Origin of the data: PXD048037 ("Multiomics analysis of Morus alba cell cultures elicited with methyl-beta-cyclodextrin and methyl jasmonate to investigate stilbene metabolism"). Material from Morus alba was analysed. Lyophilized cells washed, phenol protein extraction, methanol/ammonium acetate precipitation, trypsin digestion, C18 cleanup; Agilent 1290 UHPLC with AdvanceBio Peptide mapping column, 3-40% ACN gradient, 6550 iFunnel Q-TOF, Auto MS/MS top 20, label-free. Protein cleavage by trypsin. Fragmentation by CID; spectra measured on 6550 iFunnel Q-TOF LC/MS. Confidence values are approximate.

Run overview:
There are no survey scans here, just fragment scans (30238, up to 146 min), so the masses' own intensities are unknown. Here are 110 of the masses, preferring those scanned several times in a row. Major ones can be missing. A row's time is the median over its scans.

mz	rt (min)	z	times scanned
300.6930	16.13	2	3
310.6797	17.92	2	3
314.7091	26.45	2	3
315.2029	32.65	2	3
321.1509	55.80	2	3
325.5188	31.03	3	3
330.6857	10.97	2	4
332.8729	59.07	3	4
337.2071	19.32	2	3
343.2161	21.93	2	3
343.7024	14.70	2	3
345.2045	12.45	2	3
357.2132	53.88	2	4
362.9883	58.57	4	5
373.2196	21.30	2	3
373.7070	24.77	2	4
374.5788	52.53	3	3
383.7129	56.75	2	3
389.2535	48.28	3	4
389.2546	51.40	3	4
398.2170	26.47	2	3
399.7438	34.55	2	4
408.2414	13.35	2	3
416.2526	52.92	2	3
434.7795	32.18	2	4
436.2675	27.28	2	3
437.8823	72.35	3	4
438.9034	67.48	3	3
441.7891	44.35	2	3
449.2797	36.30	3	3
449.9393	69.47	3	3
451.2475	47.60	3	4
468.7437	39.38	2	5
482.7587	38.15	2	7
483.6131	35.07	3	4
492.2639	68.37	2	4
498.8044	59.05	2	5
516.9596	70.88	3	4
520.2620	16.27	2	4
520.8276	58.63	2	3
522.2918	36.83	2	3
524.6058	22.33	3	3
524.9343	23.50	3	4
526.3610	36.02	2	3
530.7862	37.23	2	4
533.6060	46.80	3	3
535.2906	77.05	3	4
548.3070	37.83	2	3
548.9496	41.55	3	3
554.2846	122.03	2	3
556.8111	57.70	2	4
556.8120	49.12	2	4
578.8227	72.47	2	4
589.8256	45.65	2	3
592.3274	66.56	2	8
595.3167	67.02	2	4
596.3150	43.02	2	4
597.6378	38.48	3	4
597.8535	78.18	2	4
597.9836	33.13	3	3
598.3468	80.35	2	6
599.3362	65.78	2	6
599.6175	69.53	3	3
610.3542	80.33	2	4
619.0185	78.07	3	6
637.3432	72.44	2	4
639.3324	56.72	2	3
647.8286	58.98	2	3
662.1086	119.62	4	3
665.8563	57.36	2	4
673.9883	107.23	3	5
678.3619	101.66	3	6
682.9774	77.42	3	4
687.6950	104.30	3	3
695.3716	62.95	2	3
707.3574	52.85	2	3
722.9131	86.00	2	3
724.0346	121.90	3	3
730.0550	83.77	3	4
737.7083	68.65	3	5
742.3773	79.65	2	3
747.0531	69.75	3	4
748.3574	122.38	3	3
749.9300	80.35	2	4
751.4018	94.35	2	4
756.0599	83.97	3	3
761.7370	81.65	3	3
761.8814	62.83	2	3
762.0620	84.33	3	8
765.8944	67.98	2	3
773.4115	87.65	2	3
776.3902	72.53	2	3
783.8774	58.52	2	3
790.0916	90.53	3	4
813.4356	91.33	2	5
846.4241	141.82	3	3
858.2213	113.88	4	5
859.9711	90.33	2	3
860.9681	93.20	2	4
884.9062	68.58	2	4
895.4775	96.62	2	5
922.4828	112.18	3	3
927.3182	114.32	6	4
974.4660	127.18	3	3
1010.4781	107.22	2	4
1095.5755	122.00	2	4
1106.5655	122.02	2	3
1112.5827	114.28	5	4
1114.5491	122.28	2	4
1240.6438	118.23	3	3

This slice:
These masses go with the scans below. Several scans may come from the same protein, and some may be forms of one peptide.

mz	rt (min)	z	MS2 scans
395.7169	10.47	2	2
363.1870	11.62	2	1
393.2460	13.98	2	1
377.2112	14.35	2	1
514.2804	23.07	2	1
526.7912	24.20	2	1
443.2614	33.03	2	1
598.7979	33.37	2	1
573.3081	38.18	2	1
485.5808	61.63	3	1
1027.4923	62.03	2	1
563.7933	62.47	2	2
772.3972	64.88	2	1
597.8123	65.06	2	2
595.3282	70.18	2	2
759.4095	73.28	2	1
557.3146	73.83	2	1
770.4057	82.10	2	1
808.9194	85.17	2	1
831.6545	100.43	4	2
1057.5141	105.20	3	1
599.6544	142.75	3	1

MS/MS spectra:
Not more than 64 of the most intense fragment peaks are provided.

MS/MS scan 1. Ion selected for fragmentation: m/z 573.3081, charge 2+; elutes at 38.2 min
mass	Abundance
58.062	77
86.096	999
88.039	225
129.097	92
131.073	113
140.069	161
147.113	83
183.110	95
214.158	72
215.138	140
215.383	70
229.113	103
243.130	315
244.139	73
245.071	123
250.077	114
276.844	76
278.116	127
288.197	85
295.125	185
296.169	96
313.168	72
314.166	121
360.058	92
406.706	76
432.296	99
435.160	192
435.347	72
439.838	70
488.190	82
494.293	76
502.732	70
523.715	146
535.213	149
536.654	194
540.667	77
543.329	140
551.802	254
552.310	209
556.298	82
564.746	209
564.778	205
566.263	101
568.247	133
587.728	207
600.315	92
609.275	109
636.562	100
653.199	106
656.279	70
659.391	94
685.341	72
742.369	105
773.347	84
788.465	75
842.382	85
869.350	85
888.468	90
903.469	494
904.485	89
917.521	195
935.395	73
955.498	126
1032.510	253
Best match: IEDEVEK[Carbamyl]LK, probability 80%; alternatively IEDEVEKLK[Carbamyl], probability 5%
Protein: protein disulfide-isomerase (L484_001906, W9R6P5, Morus notabilis)
Matched peaks (top candidate): y1+ (147.113), y5+ (659.391), y7+ (903.469), y8+ (1032.510), b2+ (243.130), b5-H2O+ (568.247), a2+ (215.138), precursor-NH3++ (564.778), immonium L/I (86.096), immonium D (88.039)

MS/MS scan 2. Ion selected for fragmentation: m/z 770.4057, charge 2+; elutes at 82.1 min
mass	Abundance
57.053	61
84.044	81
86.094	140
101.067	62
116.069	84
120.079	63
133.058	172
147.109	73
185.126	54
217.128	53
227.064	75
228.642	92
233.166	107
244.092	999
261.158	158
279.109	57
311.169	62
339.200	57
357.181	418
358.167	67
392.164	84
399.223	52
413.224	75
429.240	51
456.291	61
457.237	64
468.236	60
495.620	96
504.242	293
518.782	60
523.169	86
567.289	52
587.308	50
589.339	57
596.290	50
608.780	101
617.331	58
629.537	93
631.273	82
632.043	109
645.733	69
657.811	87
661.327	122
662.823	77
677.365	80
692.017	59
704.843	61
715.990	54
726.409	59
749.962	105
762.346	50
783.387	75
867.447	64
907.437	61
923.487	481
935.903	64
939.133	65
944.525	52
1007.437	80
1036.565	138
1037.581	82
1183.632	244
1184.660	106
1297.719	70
Best match: DQIFIGDLNTIYK, probability 90%
Protein: Mitochondrial outer membrane protein porin 4 (L484_001184, W9T279, Morus notabilis)
Matched peaks: y8+ (923.487), y9+ (1036.565), y9++ (518.782), y10+ (1183.632), b2+ (244.092), b3+ (357.181), b4+ (504.242), b5+ (617.331), b2-NH3+ (227.064), int IF-CO (233.166), int IF (261.158), int IGDL (399.223), immonium Q-NH3 (84.044), immonium L/I (86.094), immonium F (120.079)

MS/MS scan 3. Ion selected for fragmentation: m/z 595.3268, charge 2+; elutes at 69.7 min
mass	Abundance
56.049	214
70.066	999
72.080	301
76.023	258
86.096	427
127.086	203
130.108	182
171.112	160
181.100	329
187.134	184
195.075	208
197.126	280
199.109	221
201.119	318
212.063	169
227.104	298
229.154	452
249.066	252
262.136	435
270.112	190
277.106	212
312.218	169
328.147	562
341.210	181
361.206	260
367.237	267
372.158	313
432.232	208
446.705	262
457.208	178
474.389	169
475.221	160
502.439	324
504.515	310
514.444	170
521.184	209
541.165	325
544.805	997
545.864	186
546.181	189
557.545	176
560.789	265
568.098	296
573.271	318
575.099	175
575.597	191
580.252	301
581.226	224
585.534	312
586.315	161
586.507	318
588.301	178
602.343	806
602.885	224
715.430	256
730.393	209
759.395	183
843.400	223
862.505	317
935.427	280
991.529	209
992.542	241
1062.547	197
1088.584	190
Best match: TPEFLGLAVDK, probability 99%
Protein: Subtilisin-like protease (L484_027403, W9R6D5, Morus notabilis)
Matched peaks: y2+ (262.136), y3+ (361.206), y6+ (602.343), y7+ (715.430), y8+ (862.505), y9+ (991.529), y10+ (1088.584), y10++ (544.805), b2+ (199.109), b3+ (328.147), b4+ (475.221), b5+ (588.301), b2-H2O+ (181.100), b4-H2O+ (457.208), a2+ (171.112), precursor-H2O++ (586.315), immonium P (70.066), immonium V (72.080), immonium L/I (86.096)

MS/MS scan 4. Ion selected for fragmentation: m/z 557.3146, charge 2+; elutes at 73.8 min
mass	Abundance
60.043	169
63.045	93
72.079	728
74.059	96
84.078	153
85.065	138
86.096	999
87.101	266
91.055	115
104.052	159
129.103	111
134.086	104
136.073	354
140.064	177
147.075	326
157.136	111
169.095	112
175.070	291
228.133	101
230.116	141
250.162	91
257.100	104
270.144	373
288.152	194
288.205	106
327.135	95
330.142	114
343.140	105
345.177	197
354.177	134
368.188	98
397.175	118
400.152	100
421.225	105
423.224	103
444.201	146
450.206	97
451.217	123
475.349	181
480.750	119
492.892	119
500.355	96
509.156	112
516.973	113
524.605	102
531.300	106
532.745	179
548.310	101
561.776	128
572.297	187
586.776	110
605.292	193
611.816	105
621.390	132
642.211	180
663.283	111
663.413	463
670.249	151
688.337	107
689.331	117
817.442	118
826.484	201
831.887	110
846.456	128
Best match: SSLYYVILR, probability 90%
Protein: Aspartic proteinase nepenthesin-1 (L484_023982, W9R8P6, Morus notabilis)
Matched peaks: y2+ (288.205), y4+ (500.355), y5+ (663.413), y6+ (826.484), b2+ (175.070), b3+ (288.152), b4+ (451.217), b3-H2O+ (270.144), a1+ (60.043), a2+ (147.075), a4+ (423.224), precursor-H2O++ (548.310), int YY (327.135), immonium V (72.079), immonium L/I (86.096), immonium Y (136.073)

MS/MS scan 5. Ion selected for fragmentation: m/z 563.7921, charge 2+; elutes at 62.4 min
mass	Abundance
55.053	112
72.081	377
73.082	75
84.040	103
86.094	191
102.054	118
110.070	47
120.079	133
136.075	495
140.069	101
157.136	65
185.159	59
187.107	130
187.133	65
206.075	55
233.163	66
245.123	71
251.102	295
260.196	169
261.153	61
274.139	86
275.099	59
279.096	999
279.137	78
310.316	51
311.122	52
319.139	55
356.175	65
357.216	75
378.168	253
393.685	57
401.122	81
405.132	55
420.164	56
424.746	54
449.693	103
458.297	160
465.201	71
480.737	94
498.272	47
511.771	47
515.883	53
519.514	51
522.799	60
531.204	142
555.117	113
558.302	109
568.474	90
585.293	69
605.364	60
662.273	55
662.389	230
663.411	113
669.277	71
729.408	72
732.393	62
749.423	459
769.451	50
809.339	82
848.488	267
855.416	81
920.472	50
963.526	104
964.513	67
Best match: YDVSGFPTLK, probability 99%
Protein: protein disulfide-isomerase (L484_001906, W9R6P5, Morus notabilis)
Matched peaks: y2+ (260.196), y4+ (458.297), y5+ (605.364), y6+ (662.389), y7+ (749.423), y8+ (848.488), y8++ (424.746), y9+ (963.526), b2+ (279.096), b3+ (378.168), b4+ (465.201), b6+ (669.277), y7-NH3+ (732.393), a2+ (251.102), int VS (187.107), immonium V (72.081), immonium L/I (86.094), immonium F (120.079), immonium Y (136.075)

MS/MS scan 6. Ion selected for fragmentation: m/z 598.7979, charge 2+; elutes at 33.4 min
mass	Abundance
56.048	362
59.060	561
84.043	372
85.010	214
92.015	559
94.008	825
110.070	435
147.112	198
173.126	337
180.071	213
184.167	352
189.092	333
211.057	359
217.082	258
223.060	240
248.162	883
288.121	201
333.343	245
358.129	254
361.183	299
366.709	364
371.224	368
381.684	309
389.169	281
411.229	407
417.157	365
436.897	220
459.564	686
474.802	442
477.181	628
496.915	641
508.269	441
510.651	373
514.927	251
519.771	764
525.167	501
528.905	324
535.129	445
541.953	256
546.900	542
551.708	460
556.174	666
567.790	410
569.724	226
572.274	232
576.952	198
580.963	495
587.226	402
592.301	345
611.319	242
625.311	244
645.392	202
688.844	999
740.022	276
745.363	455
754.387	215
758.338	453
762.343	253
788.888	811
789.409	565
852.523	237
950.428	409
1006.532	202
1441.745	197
Best match: ASYIHYVDTK, probability 85%
Protein: Mitochondrial outer membrane protein porin 4 (L484_001184, W9T279, Morus notabilis)
Matched peaks: y1+ (147.112), y2+ (248.162), y5+ (625.311), y6++ (381.684), y8++ (519.771), b5+ (572.274), y6-NH3+ (745.363), immonium H (110.070)

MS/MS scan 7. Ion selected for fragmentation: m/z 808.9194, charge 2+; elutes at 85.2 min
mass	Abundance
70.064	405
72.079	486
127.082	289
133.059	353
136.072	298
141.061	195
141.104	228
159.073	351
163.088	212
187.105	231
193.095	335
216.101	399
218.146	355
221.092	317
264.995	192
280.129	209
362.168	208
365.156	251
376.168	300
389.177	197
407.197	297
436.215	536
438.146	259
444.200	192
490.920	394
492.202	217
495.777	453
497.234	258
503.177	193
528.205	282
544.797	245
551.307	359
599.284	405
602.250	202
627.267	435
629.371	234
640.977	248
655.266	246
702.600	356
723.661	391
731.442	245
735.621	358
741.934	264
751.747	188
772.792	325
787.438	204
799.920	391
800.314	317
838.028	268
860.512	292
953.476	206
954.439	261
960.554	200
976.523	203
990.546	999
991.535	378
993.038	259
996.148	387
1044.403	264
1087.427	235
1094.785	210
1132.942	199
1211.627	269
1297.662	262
Best match: YGVSGYPTIQWFAK, probability 90%
Protein: protein disulfide-isomerase (L484_001906, W9R6P5, Morus notabilis)
Matched peaks: y2+ (218.146), y4+ (551.307), y8+ (990.546), y8++ (495.777), y11+ (1297.662), b2+ (221.092), b4+ (407.197), b6+ (627.267), b4-H2O+ (389.177), a2+ (193.095), a6+ (599.284), immonium P (70.064), immonium V (72.079)

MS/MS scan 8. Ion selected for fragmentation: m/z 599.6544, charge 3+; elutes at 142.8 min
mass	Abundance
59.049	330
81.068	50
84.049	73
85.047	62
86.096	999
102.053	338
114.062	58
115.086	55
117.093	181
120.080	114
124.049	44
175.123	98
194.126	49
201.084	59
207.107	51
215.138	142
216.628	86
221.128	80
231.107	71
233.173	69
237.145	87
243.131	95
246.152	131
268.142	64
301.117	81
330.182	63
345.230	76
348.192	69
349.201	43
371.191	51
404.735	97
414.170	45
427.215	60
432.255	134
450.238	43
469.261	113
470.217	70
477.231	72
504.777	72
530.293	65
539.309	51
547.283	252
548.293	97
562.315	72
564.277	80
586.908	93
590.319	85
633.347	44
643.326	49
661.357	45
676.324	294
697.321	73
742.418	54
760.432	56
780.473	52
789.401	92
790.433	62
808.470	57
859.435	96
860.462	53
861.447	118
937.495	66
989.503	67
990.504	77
Best match: FTVLSFLEALEDSVAR, probability 99%
Protein: Proteasomal ubiquitin receptor ADRM1 (L484_008205, W9RVF6, Morus notabilis)
Matched peaks: y2+ (246.152), y3+ (345.230), y4+ (432.255), y5+ (547.283), y6+ (676.324), y7+ (789.401), y8+ (860.462), y9+ (989.503), b3+ (348.192), b7+ (808.470), b8+ (937.495), b3-H2O+ (330.182), b5-H2O+ (530.293), a2+ (221.128), int SFLE (477.231), immonium L/I (86.096), immonium F (120.080), y9+ isotope (990.504)

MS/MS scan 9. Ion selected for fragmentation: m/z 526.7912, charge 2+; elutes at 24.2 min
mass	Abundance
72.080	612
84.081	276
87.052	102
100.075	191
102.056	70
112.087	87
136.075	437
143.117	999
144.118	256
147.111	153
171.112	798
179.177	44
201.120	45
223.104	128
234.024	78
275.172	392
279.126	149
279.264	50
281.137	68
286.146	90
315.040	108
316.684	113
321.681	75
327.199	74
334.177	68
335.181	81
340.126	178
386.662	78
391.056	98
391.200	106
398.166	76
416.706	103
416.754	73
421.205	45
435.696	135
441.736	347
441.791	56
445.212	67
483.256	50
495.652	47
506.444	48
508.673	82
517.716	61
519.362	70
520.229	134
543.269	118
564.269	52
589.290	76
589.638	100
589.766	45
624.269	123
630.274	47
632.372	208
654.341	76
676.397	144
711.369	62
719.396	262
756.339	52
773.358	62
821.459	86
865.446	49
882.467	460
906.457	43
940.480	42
Best match: AVYSSVK[Carbamyl]GAK, probability 85%
Protein: Polyadenylate-binding protein RBP45 (L484_017833, W9QQ20, Morus notabilis)
Matched peaks: y1+ (147.111), y3+ (275.172), y6+ (632.372), y6++ (316.684), y7+ (719.396), y8+ (882.467), y8++ (441.736), b2+ (171.112), b3+ (334.177), b4+ (421.205), b9+ (906.457), y2-NH3+ (201.120), y8-NH3+ (865.446), b6-H2O+ (589.290), a2+ (143.117), immonium V (72.080), immonium K-NH3 (84.081), immonium Y (136.075)

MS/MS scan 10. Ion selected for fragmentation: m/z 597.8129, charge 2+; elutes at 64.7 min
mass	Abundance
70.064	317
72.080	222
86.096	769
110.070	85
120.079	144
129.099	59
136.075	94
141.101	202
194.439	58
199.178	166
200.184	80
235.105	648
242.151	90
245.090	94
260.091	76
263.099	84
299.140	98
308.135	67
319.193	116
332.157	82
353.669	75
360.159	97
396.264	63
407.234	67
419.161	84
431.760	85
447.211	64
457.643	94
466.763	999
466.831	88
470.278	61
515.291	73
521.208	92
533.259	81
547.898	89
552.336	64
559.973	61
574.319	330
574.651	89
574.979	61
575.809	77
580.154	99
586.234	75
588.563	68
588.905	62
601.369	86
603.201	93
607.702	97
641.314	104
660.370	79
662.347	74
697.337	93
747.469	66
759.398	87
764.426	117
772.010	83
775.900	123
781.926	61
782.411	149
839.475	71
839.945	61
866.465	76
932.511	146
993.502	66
Best match: DFPAYAVLGNK, probability 90%
Protein: Subtilisin-like protease (L484_027403, W9R6D5, Morus notabilis)
Matched peaks: y6+ (601.369), y7+ (764.426), y9+ (932.511), y9++ (466.763), b2+ (263.099), b3+ (360.159), b2-H2O+ (245.090), a2+ (235.105), a3+ (332.157), immonium P (70.064), immonium V (72.080), immonium L/I (86.096), immonium F (120.079), immonium Y (136.075)

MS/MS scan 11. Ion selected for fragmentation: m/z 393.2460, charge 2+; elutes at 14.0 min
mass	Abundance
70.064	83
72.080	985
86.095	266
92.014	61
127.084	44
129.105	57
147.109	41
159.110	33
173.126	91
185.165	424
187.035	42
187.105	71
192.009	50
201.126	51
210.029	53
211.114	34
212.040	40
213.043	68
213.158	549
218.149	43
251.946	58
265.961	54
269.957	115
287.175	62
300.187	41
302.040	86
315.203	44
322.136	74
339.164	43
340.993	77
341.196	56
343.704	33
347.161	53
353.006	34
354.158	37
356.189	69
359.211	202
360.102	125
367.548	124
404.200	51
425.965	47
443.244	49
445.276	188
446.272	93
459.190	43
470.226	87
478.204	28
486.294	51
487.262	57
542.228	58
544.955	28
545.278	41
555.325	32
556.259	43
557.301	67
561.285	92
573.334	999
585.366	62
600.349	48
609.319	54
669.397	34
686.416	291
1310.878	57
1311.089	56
Best match: VTVK[Carbamyl]PAK, probability 65%
Protein: Subtilisin-like protease (L484_027403, W9R6D5, Morus notabilis), if the peptide is right
Matched peaks: y2+ (218.149), y3+ (315.203), y4+ (486.294), y5+ (585.366), y6+ (686.416), b2+ (201.126), b3+ (300.187), y6-NH3+ (669.397), a2+ (173.126), immonium P (70.064), immonium V (72.080)

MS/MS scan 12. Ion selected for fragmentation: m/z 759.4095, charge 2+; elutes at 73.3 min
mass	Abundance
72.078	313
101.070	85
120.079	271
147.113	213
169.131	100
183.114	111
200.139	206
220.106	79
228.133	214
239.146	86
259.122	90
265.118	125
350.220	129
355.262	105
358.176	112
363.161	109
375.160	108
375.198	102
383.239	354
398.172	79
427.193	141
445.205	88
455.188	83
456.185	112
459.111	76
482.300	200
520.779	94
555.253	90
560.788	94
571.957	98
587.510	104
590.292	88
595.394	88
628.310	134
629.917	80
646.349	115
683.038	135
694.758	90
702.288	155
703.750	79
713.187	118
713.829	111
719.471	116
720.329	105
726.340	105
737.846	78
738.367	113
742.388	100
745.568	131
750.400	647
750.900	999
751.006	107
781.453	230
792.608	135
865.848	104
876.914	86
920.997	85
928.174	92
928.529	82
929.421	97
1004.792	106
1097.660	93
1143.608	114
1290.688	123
Best match: QVFSQFGELVHVK, probability 99%
Protein: Polyadenylate-binding protein RBP45 (L484_017833, W9QQ20, Morus notabilis)
Matched peaks: y1+ (147.113), y3+ (383.239), y4+ (482.300), y5+ (595.394), y7+ (781.453), y8+ (928.529), y10+ (1143.608), y11+ (1290.688), b2+ (228.133), b3+ (375.198), b5+ (590.292), b3-NH3+ (358.176), b4-NH3+ (445.205), b6-NH3+ (720.329), b11-NH3++ (628.310), a1+ (101.070), a2+ (200.139), precursor-H2O++ (750.400), precursor-NH3++ (750.900), int LVH (350.220), immonium V (72.078), immonium F (120.079)

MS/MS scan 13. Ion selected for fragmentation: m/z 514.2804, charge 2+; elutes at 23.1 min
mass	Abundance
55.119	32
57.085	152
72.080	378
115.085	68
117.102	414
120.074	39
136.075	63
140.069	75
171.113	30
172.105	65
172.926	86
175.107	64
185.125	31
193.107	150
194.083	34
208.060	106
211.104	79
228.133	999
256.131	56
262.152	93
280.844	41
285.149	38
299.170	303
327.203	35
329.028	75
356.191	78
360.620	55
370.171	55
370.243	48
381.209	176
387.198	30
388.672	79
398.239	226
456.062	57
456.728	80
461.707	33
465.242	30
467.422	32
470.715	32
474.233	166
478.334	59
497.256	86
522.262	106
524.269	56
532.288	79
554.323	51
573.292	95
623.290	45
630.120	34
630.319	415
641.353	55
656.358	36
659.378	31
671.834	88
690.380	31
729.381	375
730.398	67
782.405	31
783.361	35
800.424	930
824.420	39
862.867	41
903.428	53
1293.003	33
Best match: VQAVGVSPDR, probability 99%
Protein: Uncharacterized protein (L484_001701, W9R7K2, Morus notabilis)
Matched peaks: y3+ (387.198), y4+ (474.233), y5+ (573.292), y6+ (630.319), y7+ (729.381), y8+ (800.424), b2+ (228.133), b3+ (299.170), b4+ (398.239), b6+ (554.323), b7+ (641.353), y3-NH3+ (370.171), y7-H2O++ (356.191), y8-H2O+ (782.405), b2-NH3+ (211.104), b4-NH3+ (381.209), a4+ (370.243), int AV (171.113), int AVGV (327.203), immonium V (72.080)

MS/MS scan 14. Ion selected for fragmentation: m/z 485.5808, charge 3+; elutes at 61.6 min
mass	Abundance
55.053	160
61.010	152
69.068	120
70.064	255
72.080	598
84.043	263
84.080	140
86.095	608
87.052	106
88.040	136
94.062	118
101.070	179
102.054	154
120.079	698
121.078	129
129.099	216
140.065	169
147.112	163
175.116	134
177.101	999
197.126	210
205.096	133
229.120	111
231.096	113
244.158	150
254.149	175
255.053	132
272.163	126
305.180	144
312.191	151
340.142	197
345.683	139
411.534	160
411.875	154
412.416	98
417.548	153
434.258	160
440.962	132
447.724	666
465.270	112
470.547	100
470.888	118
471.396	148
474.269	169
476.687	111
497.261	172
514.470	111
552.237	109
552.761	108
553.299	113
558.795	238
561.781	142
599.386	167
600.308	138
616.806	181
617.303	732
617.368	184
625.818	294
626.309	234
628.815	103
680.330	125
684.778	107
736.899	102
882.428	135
Best match: GFQEVFGHGFTTK, probability 90%
Protein: Uncharacterized protein (L484_001701, W9R7K2, Morus notabilis)
Matched peaks: y1+ (147.112), y5+ (553.299), y6++ (345.683), y8++ (447.724), y9++ (497.261), y10++ (561.781), y11++ (625.818), b2+ (205.096), y11-H2O++ (616.806), y11-NH3++ (617.303), a2+ (177.101), immonium V (72.080), immonium E-H2O (84.043), immonium K-NH3 (84.080), immonium Q (101.070), immonium E (102.054), immonium F (120.079)

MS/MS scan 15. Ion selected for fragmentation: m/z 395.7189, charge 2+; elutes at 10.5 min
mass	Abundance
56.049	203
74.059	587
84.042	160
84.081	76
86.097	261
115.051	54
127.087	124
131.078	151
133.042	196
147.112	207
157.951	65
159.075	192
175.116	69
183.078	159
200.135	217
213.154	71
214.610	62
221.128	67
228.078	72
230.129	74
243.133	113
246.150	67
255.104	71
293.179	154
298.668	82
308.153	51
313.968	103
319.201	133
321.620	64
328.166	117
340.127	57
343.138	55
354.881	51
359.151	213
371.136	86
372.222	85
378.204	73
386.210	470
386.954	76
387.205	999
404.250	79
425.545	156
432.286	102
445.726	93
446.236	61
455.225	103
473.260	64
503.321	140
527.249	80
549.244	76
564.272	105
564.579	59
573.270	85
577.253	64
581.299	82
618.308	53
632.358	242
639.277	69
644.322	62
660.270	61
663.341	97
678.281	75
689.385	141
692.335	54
Best match: TGEALTAK, probability 98%
Protein: Polyadenylate-binding protein RBP45 (L484_017833, W9QQ20, Morus notabilis)
Matched peaks: y1+ (147.112), y3+ (319.201), y4+ (432.286), y5+ (503.321), y6+ (632.358), y7+ (689.385), b2+ (159.075), b4+ (359.151), b7+ (644.322), a1+ (74.059), precursor-NH3++ (387.205), immonium K-NH3 (84.081), immonium L/I (86.097)

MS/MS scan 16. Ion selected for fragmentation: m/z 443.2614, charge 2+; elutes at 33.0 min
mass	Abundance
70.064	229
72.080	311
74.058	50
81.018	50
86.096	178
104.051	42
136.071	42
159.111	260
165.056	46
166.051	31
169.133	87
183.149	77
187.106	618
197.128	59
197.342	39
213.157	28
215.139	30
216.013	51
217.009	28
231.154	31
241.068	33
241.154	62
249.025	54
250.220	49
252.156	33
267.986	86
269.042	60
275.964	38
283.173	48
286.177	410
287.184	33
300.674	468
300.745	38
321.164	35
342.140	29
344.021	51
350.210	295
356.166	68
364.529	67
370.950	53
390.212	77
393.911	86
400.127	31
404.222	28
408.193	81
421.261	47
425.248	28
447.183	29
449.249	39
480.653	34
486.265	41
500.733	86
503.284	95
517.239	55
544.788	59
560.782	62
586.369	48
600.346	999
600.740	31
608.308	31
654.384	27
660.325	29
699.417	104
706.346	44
Best match: SVVPIASGR, probability 95%
Protein: Aspartic proteinase nepenthesin-1 (L484_023982, W9R8P6, Morus notabilis)
Matched peaks: y4+ (390.212), y5+ (503.284), y6+ (600.346), y6++ (300.674), y7+ (699.417), y7++ (350.210), b2+ (187.106), b3+ (286.177), b7+ (654.384), y5-NH3+ (486.265), a2+ (159.111), int VP-CO (169.133), int VP (197.128), immonium P (70.064), immonium V (72.080), immonium L/I (86.096)

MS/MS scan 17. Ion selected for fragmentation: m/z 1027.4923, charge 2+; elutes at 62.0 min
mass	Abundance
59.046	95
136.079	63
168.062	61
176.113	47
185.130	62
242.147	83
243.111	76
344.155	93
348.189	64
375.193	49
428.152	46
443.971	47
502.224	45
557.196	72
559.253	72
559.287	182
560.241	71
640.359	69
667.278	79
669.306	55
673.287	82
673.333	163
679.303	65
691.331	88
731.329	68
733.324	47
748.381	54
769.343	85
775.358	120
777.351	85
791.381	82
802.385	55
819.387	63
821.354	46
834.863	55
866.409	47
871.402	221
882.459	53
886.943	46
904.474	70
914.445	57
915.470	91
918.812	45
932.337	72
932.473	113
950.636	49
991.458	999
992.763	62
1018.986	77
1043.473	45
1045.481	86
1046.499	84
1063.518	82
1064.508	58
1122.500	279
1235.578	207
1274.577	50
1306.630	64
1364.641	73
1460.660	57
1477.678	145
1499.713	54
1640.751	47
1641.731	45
Best match: ALQTYNGALMPNTDQNFR, probability 99%
Protein: Polyadenylate-binding protein RBP45 (L484_017833, W9QQ20, Morus notabilis)
Matched peaks: y5+ (679.303), y8+ (991.458), y9+ (1122.500), y10+ (1235.578), y11+ (1306.630), y13+ (1477.678), y14+ (1640.751), y15++ (871.402), b2+ (185.130), b6+ (691.331), b8+ (819.387), b9+ (932.473), b10+ (1063.518), y13-NH3+ (1460.660), b5-H2O+ (559.287), b6-H2O+ (673.333), b7-NH3+ (731.329), b8-NH3+ (802.385), b9-NH3+ (915.470), b10-NH3+ (1046.499), precursor-NH3++ (1018.986), int LQ (242.147), immonium Y (136.079)

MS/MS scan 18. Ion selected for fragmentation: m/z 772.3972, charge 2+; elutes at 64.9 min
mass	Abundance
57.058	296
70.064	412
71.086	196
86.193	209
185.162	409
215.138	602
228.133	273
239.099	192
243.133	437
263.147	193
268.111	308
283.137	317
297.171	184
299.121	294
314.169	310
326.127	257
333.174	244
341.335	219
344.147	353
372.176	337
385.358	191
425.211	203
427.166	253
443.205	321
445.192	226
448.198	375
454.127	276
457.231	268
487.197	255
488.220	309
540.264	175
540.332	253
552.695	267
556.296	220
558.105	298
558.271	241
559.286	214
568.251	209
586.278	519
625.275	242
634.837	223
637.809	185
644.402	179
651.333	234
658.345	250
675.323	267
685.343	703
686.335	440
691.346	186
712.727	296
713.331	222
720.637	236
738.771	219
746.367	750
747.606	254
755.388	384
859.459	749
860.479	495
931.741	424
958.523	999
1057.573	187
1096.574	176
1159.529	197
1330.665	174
Best match: LEEDVVIANLDADK, probability 99%
Protein: protein disulfide-isomerase (L484_001906, W9R6P5, Morus notabilis)
Matched peaks: y3+ (333.174), y4+ (448.198), y6+ (675.323), y7+ (746.367), y8+ (859.459), y9+ (958.523), y10+ (1057.573), y12++ (651.333), b2+ (243.133), b3+ (372.176), b4+ (487.197), b5+ (586.278), b6+ (685.343), b10+ (1096.574), b5-H2O+ (568.251), a2+ (215.138), int DVV (314.169), int EDV (344.147)

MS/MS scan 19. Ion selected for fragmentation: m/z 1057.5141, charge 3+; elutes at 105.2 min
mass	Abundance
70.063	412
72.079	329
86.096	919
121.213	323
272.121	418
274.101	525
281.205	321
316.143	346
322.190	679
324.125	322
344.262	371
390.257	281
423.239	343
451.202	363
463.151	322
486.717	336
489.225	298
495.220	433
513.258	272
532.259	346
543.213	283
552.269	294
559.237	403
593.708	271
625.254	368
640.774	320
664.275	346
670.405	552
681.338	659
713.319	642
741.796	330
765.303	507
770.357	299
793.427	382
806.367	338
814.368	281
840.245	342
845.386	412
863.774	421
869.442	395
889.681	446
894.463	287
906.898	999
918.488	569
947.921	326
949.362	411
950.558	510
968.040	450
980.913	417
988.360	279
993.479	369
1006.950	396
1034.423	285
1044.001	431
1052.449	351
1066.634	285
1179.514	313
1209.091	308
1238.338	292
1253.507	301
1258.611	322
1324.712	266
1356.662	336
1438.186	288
Best match: QEDGPEHTIFVGDLSADVTDFTLQETFR as its M+3 isotope, probability 70%
Protein: Polyadenylate-binding protein RBP45 (L484_017833, W9QQ20, Morus notabilis), if the peptide is right
Matched peaks: y2+ (322.190), y3+ (423.239), y4+ (552.269), y6+ (793.427), y7+ (894.463), y11+ (1356.662), b13++ (713.319), b9-H2O++ (495.220), b22-NH3++ (1179.514), immonium P (70.063), immonium V (72.079), immonium L/I (86.096)

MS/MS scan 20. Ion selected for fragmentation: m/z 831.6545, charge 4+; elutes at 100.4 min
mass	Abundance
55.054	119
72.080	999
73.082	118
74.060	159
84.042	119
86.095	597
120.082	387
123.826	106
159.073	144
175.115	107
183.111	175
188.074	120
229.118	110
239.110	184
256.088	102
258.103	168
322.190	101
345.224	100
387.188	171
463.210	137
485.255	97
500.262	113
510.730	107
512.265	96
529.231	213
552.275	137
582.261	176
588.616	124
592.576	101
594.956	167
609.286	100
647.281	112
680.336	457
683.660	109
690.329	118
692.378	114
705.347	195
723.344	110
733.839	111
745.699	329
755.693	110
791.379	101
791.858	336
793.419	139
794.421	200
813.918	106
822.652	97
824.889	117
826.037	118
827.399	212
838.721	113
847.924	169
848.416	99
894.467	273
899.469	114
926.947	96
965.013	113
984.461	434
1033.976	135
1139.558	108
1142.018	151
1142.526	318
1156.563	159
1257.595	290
Best match: RQEDGPEHTIFVGDLSADVTDFTLQETFR, probability 99%
Protein: Polyadenylate-binding protein RBP45 (L484_017833, W9QQ20, Morus notabilis)
Matched peaks: y2+ (322.190), y4+ (552.275), y5+ (680.336), y6+ (793.419), y7+ (894.467), y9+ (1156.563), y10+ (1257.595), b4+ (529.231), b12++ (705.347), b14++ (791.379), b15++ (847.924), b17++ (926.947), b18++ (984.461), b19++ (1033.976), b20+++ (723.344), b21++ (1142.018), y8-H2O++ (512.265), y9-NH3+ (1139.558), precursor-NH3++++ (827.399), int DL (229.118), int DLSA (387.188), immonium V (72.080), immonium T (74.060), immonium L/I (86.095), immonium F (120.082), immonium V isotope (73.082), b21++ isotope (1142.526)

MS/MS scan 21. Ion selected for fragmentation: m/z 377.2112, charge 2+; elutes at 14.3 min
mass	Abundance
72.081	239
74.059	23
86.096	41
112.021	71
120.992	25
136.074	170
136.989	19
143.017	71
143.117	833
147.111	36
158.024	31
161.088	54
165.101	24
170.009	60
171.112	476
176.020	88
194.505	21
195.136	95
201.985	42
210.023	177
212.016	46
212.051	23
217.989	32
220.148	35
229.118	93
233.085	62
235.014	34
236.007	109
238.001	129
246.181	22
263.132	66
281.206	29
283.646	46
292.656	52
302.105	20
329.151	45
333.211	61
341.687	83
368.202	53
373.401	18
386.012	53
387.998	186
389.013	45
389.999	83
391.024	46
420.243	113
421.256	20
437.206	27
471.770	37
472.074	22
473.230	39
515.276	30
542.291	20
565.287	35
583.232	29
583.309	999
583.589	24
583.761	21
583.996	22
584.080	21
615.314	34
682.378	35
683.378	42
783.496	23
Against scan 9, the neutral mass is about 299.16 Da lighter. Recurring here: scan 9's b2+ and y1+. Shifted by that mass: scan 9's y6+ to 333.211 (y3+ here), y7+ to 420.243 (y4+ here), y8+ to 583.309 (y5+ here).
Best match: AVYSSVK, probability 98%
Protein: Polyadenylate-binding protein RBP45 (L484_017833, W9QQ20, Morus notabilis)
Matched peaks: y1+ (147.111), y2+ (246.181), y3+ (333.211), y4+ (420.243), y5+ (583.309), y6+ (682.378), y6++ (341.687), b2+ (171.112), y5-H2O+ (565.287), y5-NH3++ (283.646), a2+ (143.117), precursor-H2O++ (368.202), immonium V (72.081), immonium Y (136.074)

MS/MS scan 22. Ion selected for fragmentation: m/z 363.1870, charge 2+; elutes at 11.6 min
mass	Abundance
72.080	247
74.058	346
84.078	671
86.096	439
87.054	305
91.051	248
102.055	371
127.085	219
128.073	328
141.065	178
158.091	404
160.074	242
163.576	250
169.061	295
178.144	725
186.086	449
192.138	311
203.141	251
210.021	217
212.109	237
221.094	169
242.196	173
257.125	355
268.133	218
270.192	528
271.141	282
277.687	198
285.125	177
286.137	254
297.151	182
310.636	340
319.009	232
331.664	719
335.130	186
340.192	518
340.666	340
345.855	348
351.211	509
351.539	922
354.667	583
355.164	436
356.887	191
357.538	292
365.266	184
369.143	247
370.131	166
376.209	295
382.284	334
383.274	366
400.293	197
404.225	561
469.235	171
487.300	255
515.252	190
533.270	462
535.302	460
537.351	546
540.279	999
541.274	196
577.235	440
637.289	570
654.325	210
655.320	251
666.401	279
Best match: ANAEHAL, probability 90%
Protein: Polyadenylate-binding protein RBP45 (L484_017833, W9QQ20, Morus notabilis)
Matched peaks: y2+ (203.141), y3+ (340.192), y4+ (469.235), y5+ (540.279), y6+ (654.325), b2+ (186.086), b3+ (257.125), y6-NH3+ (637.289), b2-NH3+ (169.061), b4-NH3+ (369.143), b6-NH3+ (577.235), a2+ (158.091), precursor-NH3++ (354.667), immonium L/I (86.096), immonium N (87.054), immonium E (102.055)

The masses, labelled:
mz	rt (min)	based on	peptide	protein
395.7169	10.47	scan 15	TGEALTAK	Polyadenylate-binding protein RBP45 (W9QQ20)
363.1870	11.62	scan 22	ANAEHAL	Polyadenylate-binding protein RBP45 (W9QQ20)
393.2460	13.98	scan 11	VTVK[Carbamyl]PAK (uncertain)	Subtilisin-like protease (W9R6D5), if the peptide is right
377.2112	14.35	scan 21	AVYSSVK	Polyadenylate-binding protein RBP45 (W9QQ20)
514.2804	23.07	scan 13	VQAVGVSPDR	Uncharacterized protein (W9R7K2)
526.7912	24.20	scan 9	AVYSSVK[Carbamyl]GAK	Polyadenylate-binding protein RBP45 (W9QQ20)
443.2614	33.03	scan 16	SVVPIASGR	Aspartic proteinase nepenthesin-1 (W9R8P6)
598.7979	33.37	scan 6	ASYIHYVDTK	Mitochondrial outer membrane protein porin 4 (W9T279)
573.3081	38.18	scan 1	IEDEVEK[Carbamyl]LK (site uncertain)	protein disulfide-isomerase (W9R6P5)
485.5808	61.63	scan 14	GFQEVFGHGFTTK	Uncharacterized protein (W9R7K2)
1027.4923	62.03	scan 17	ALQTYNGALMPNTDQNFR	Polyadenylate-binding protein RBP45 (W9QQ20)
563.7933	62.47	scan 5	YDVSGFPTLK	protein disulfide-isomerase (W9R6P5)
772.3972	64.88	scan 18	LEEDVVIANLDADK	protein disulfide-isomerase (W9R6P5)
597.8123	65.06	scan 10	DFPAYAVLGNK	Subtilisin-like protease (W9R6D5)
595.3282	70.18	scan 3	TPEFLGLAVDK	Subtilisin-like protease (W9R6D5)
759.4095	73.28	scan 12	QVFSQFGELVHVK	Polyadenylate-binding protein RBP45 (W9QQ20)
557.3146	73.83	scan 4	SSLYYVILR	Aspartic proteinase nepenthesin-1 (W9R8P6)
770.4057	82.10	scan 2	DQIFIGDLNTIYK	Mitochondrial outer membrane protein porin 4 (W9T279)
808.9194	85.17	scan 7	YGVSGYPTIQWFAK	protein disulfide-isomerase (W9R6P5)
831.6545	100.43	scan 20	RQEDGPEHTIFVGDLSADVTDFTLQETFR	Polyadenylate-binding protein RBP45 (W9QQ20)
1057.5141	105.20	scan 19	QEDGPEHTIFVGDLSADVTDFTLQETFR as its M+3 isotope (uncertain)	Polyadenylate-binding protein RBP45 (W9QQ20), if the peptide is right
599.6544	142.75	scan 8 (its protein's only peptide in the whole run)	FTVLSFLEALEDSVAR	Proteasomal ubiquitin receptor ADRM1 (W9RVF6) (rests on one peptide)

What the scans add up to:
- Scans 1, 5, 7 and 18: 4 peptides of protein disulfide-isomerase (L484_001906, W9R6P5, Morus notabilis). These scans cover residues 94-107, 192-205, 213-222 and 293-301 of its 360 residues.
- Scans 2 and 6: 2 peptides of Mitochondrial outer membrane protein porin 4 (L484_001184, W9T279, Morus notabilis). These scans cover residues 121-133 and 256-265 of its 348 residues.
- Scans 3 and 10: 2 peptides of Subtilisin-like protease (L484_027403, W9R6D5, Morus notabilis). These scans cover residues 108-118 and 342-352 of its 761 residues. Scan 11 may belong here too.
- Scans 4 and 16: 2 peptides of Aspartic proteinase nepenthesin-1 (L484_023982, W9R8P6, Morus notabilis). These scans cover residues 84-92 and 279-287 of its 435 residues.
- Scans 9, 12, 15, 17, 20, 21 and 22: 7 peptides of Polyadenylate-binding protein RBP45 (L484_017833, W9QQ20, Morus notabilis). These scans cover residues 96-103, 130-147, 159-197, 292-304 and 320-326 of its 543 residues. Scan 19 may belong here too.
- Scans 13 and 14: 2 peptides of Uncharacterized protein (L484_001701, W9R7K2, Morus notabilis). These scans cover residues 129-141 and 320-329 of its 385 residues.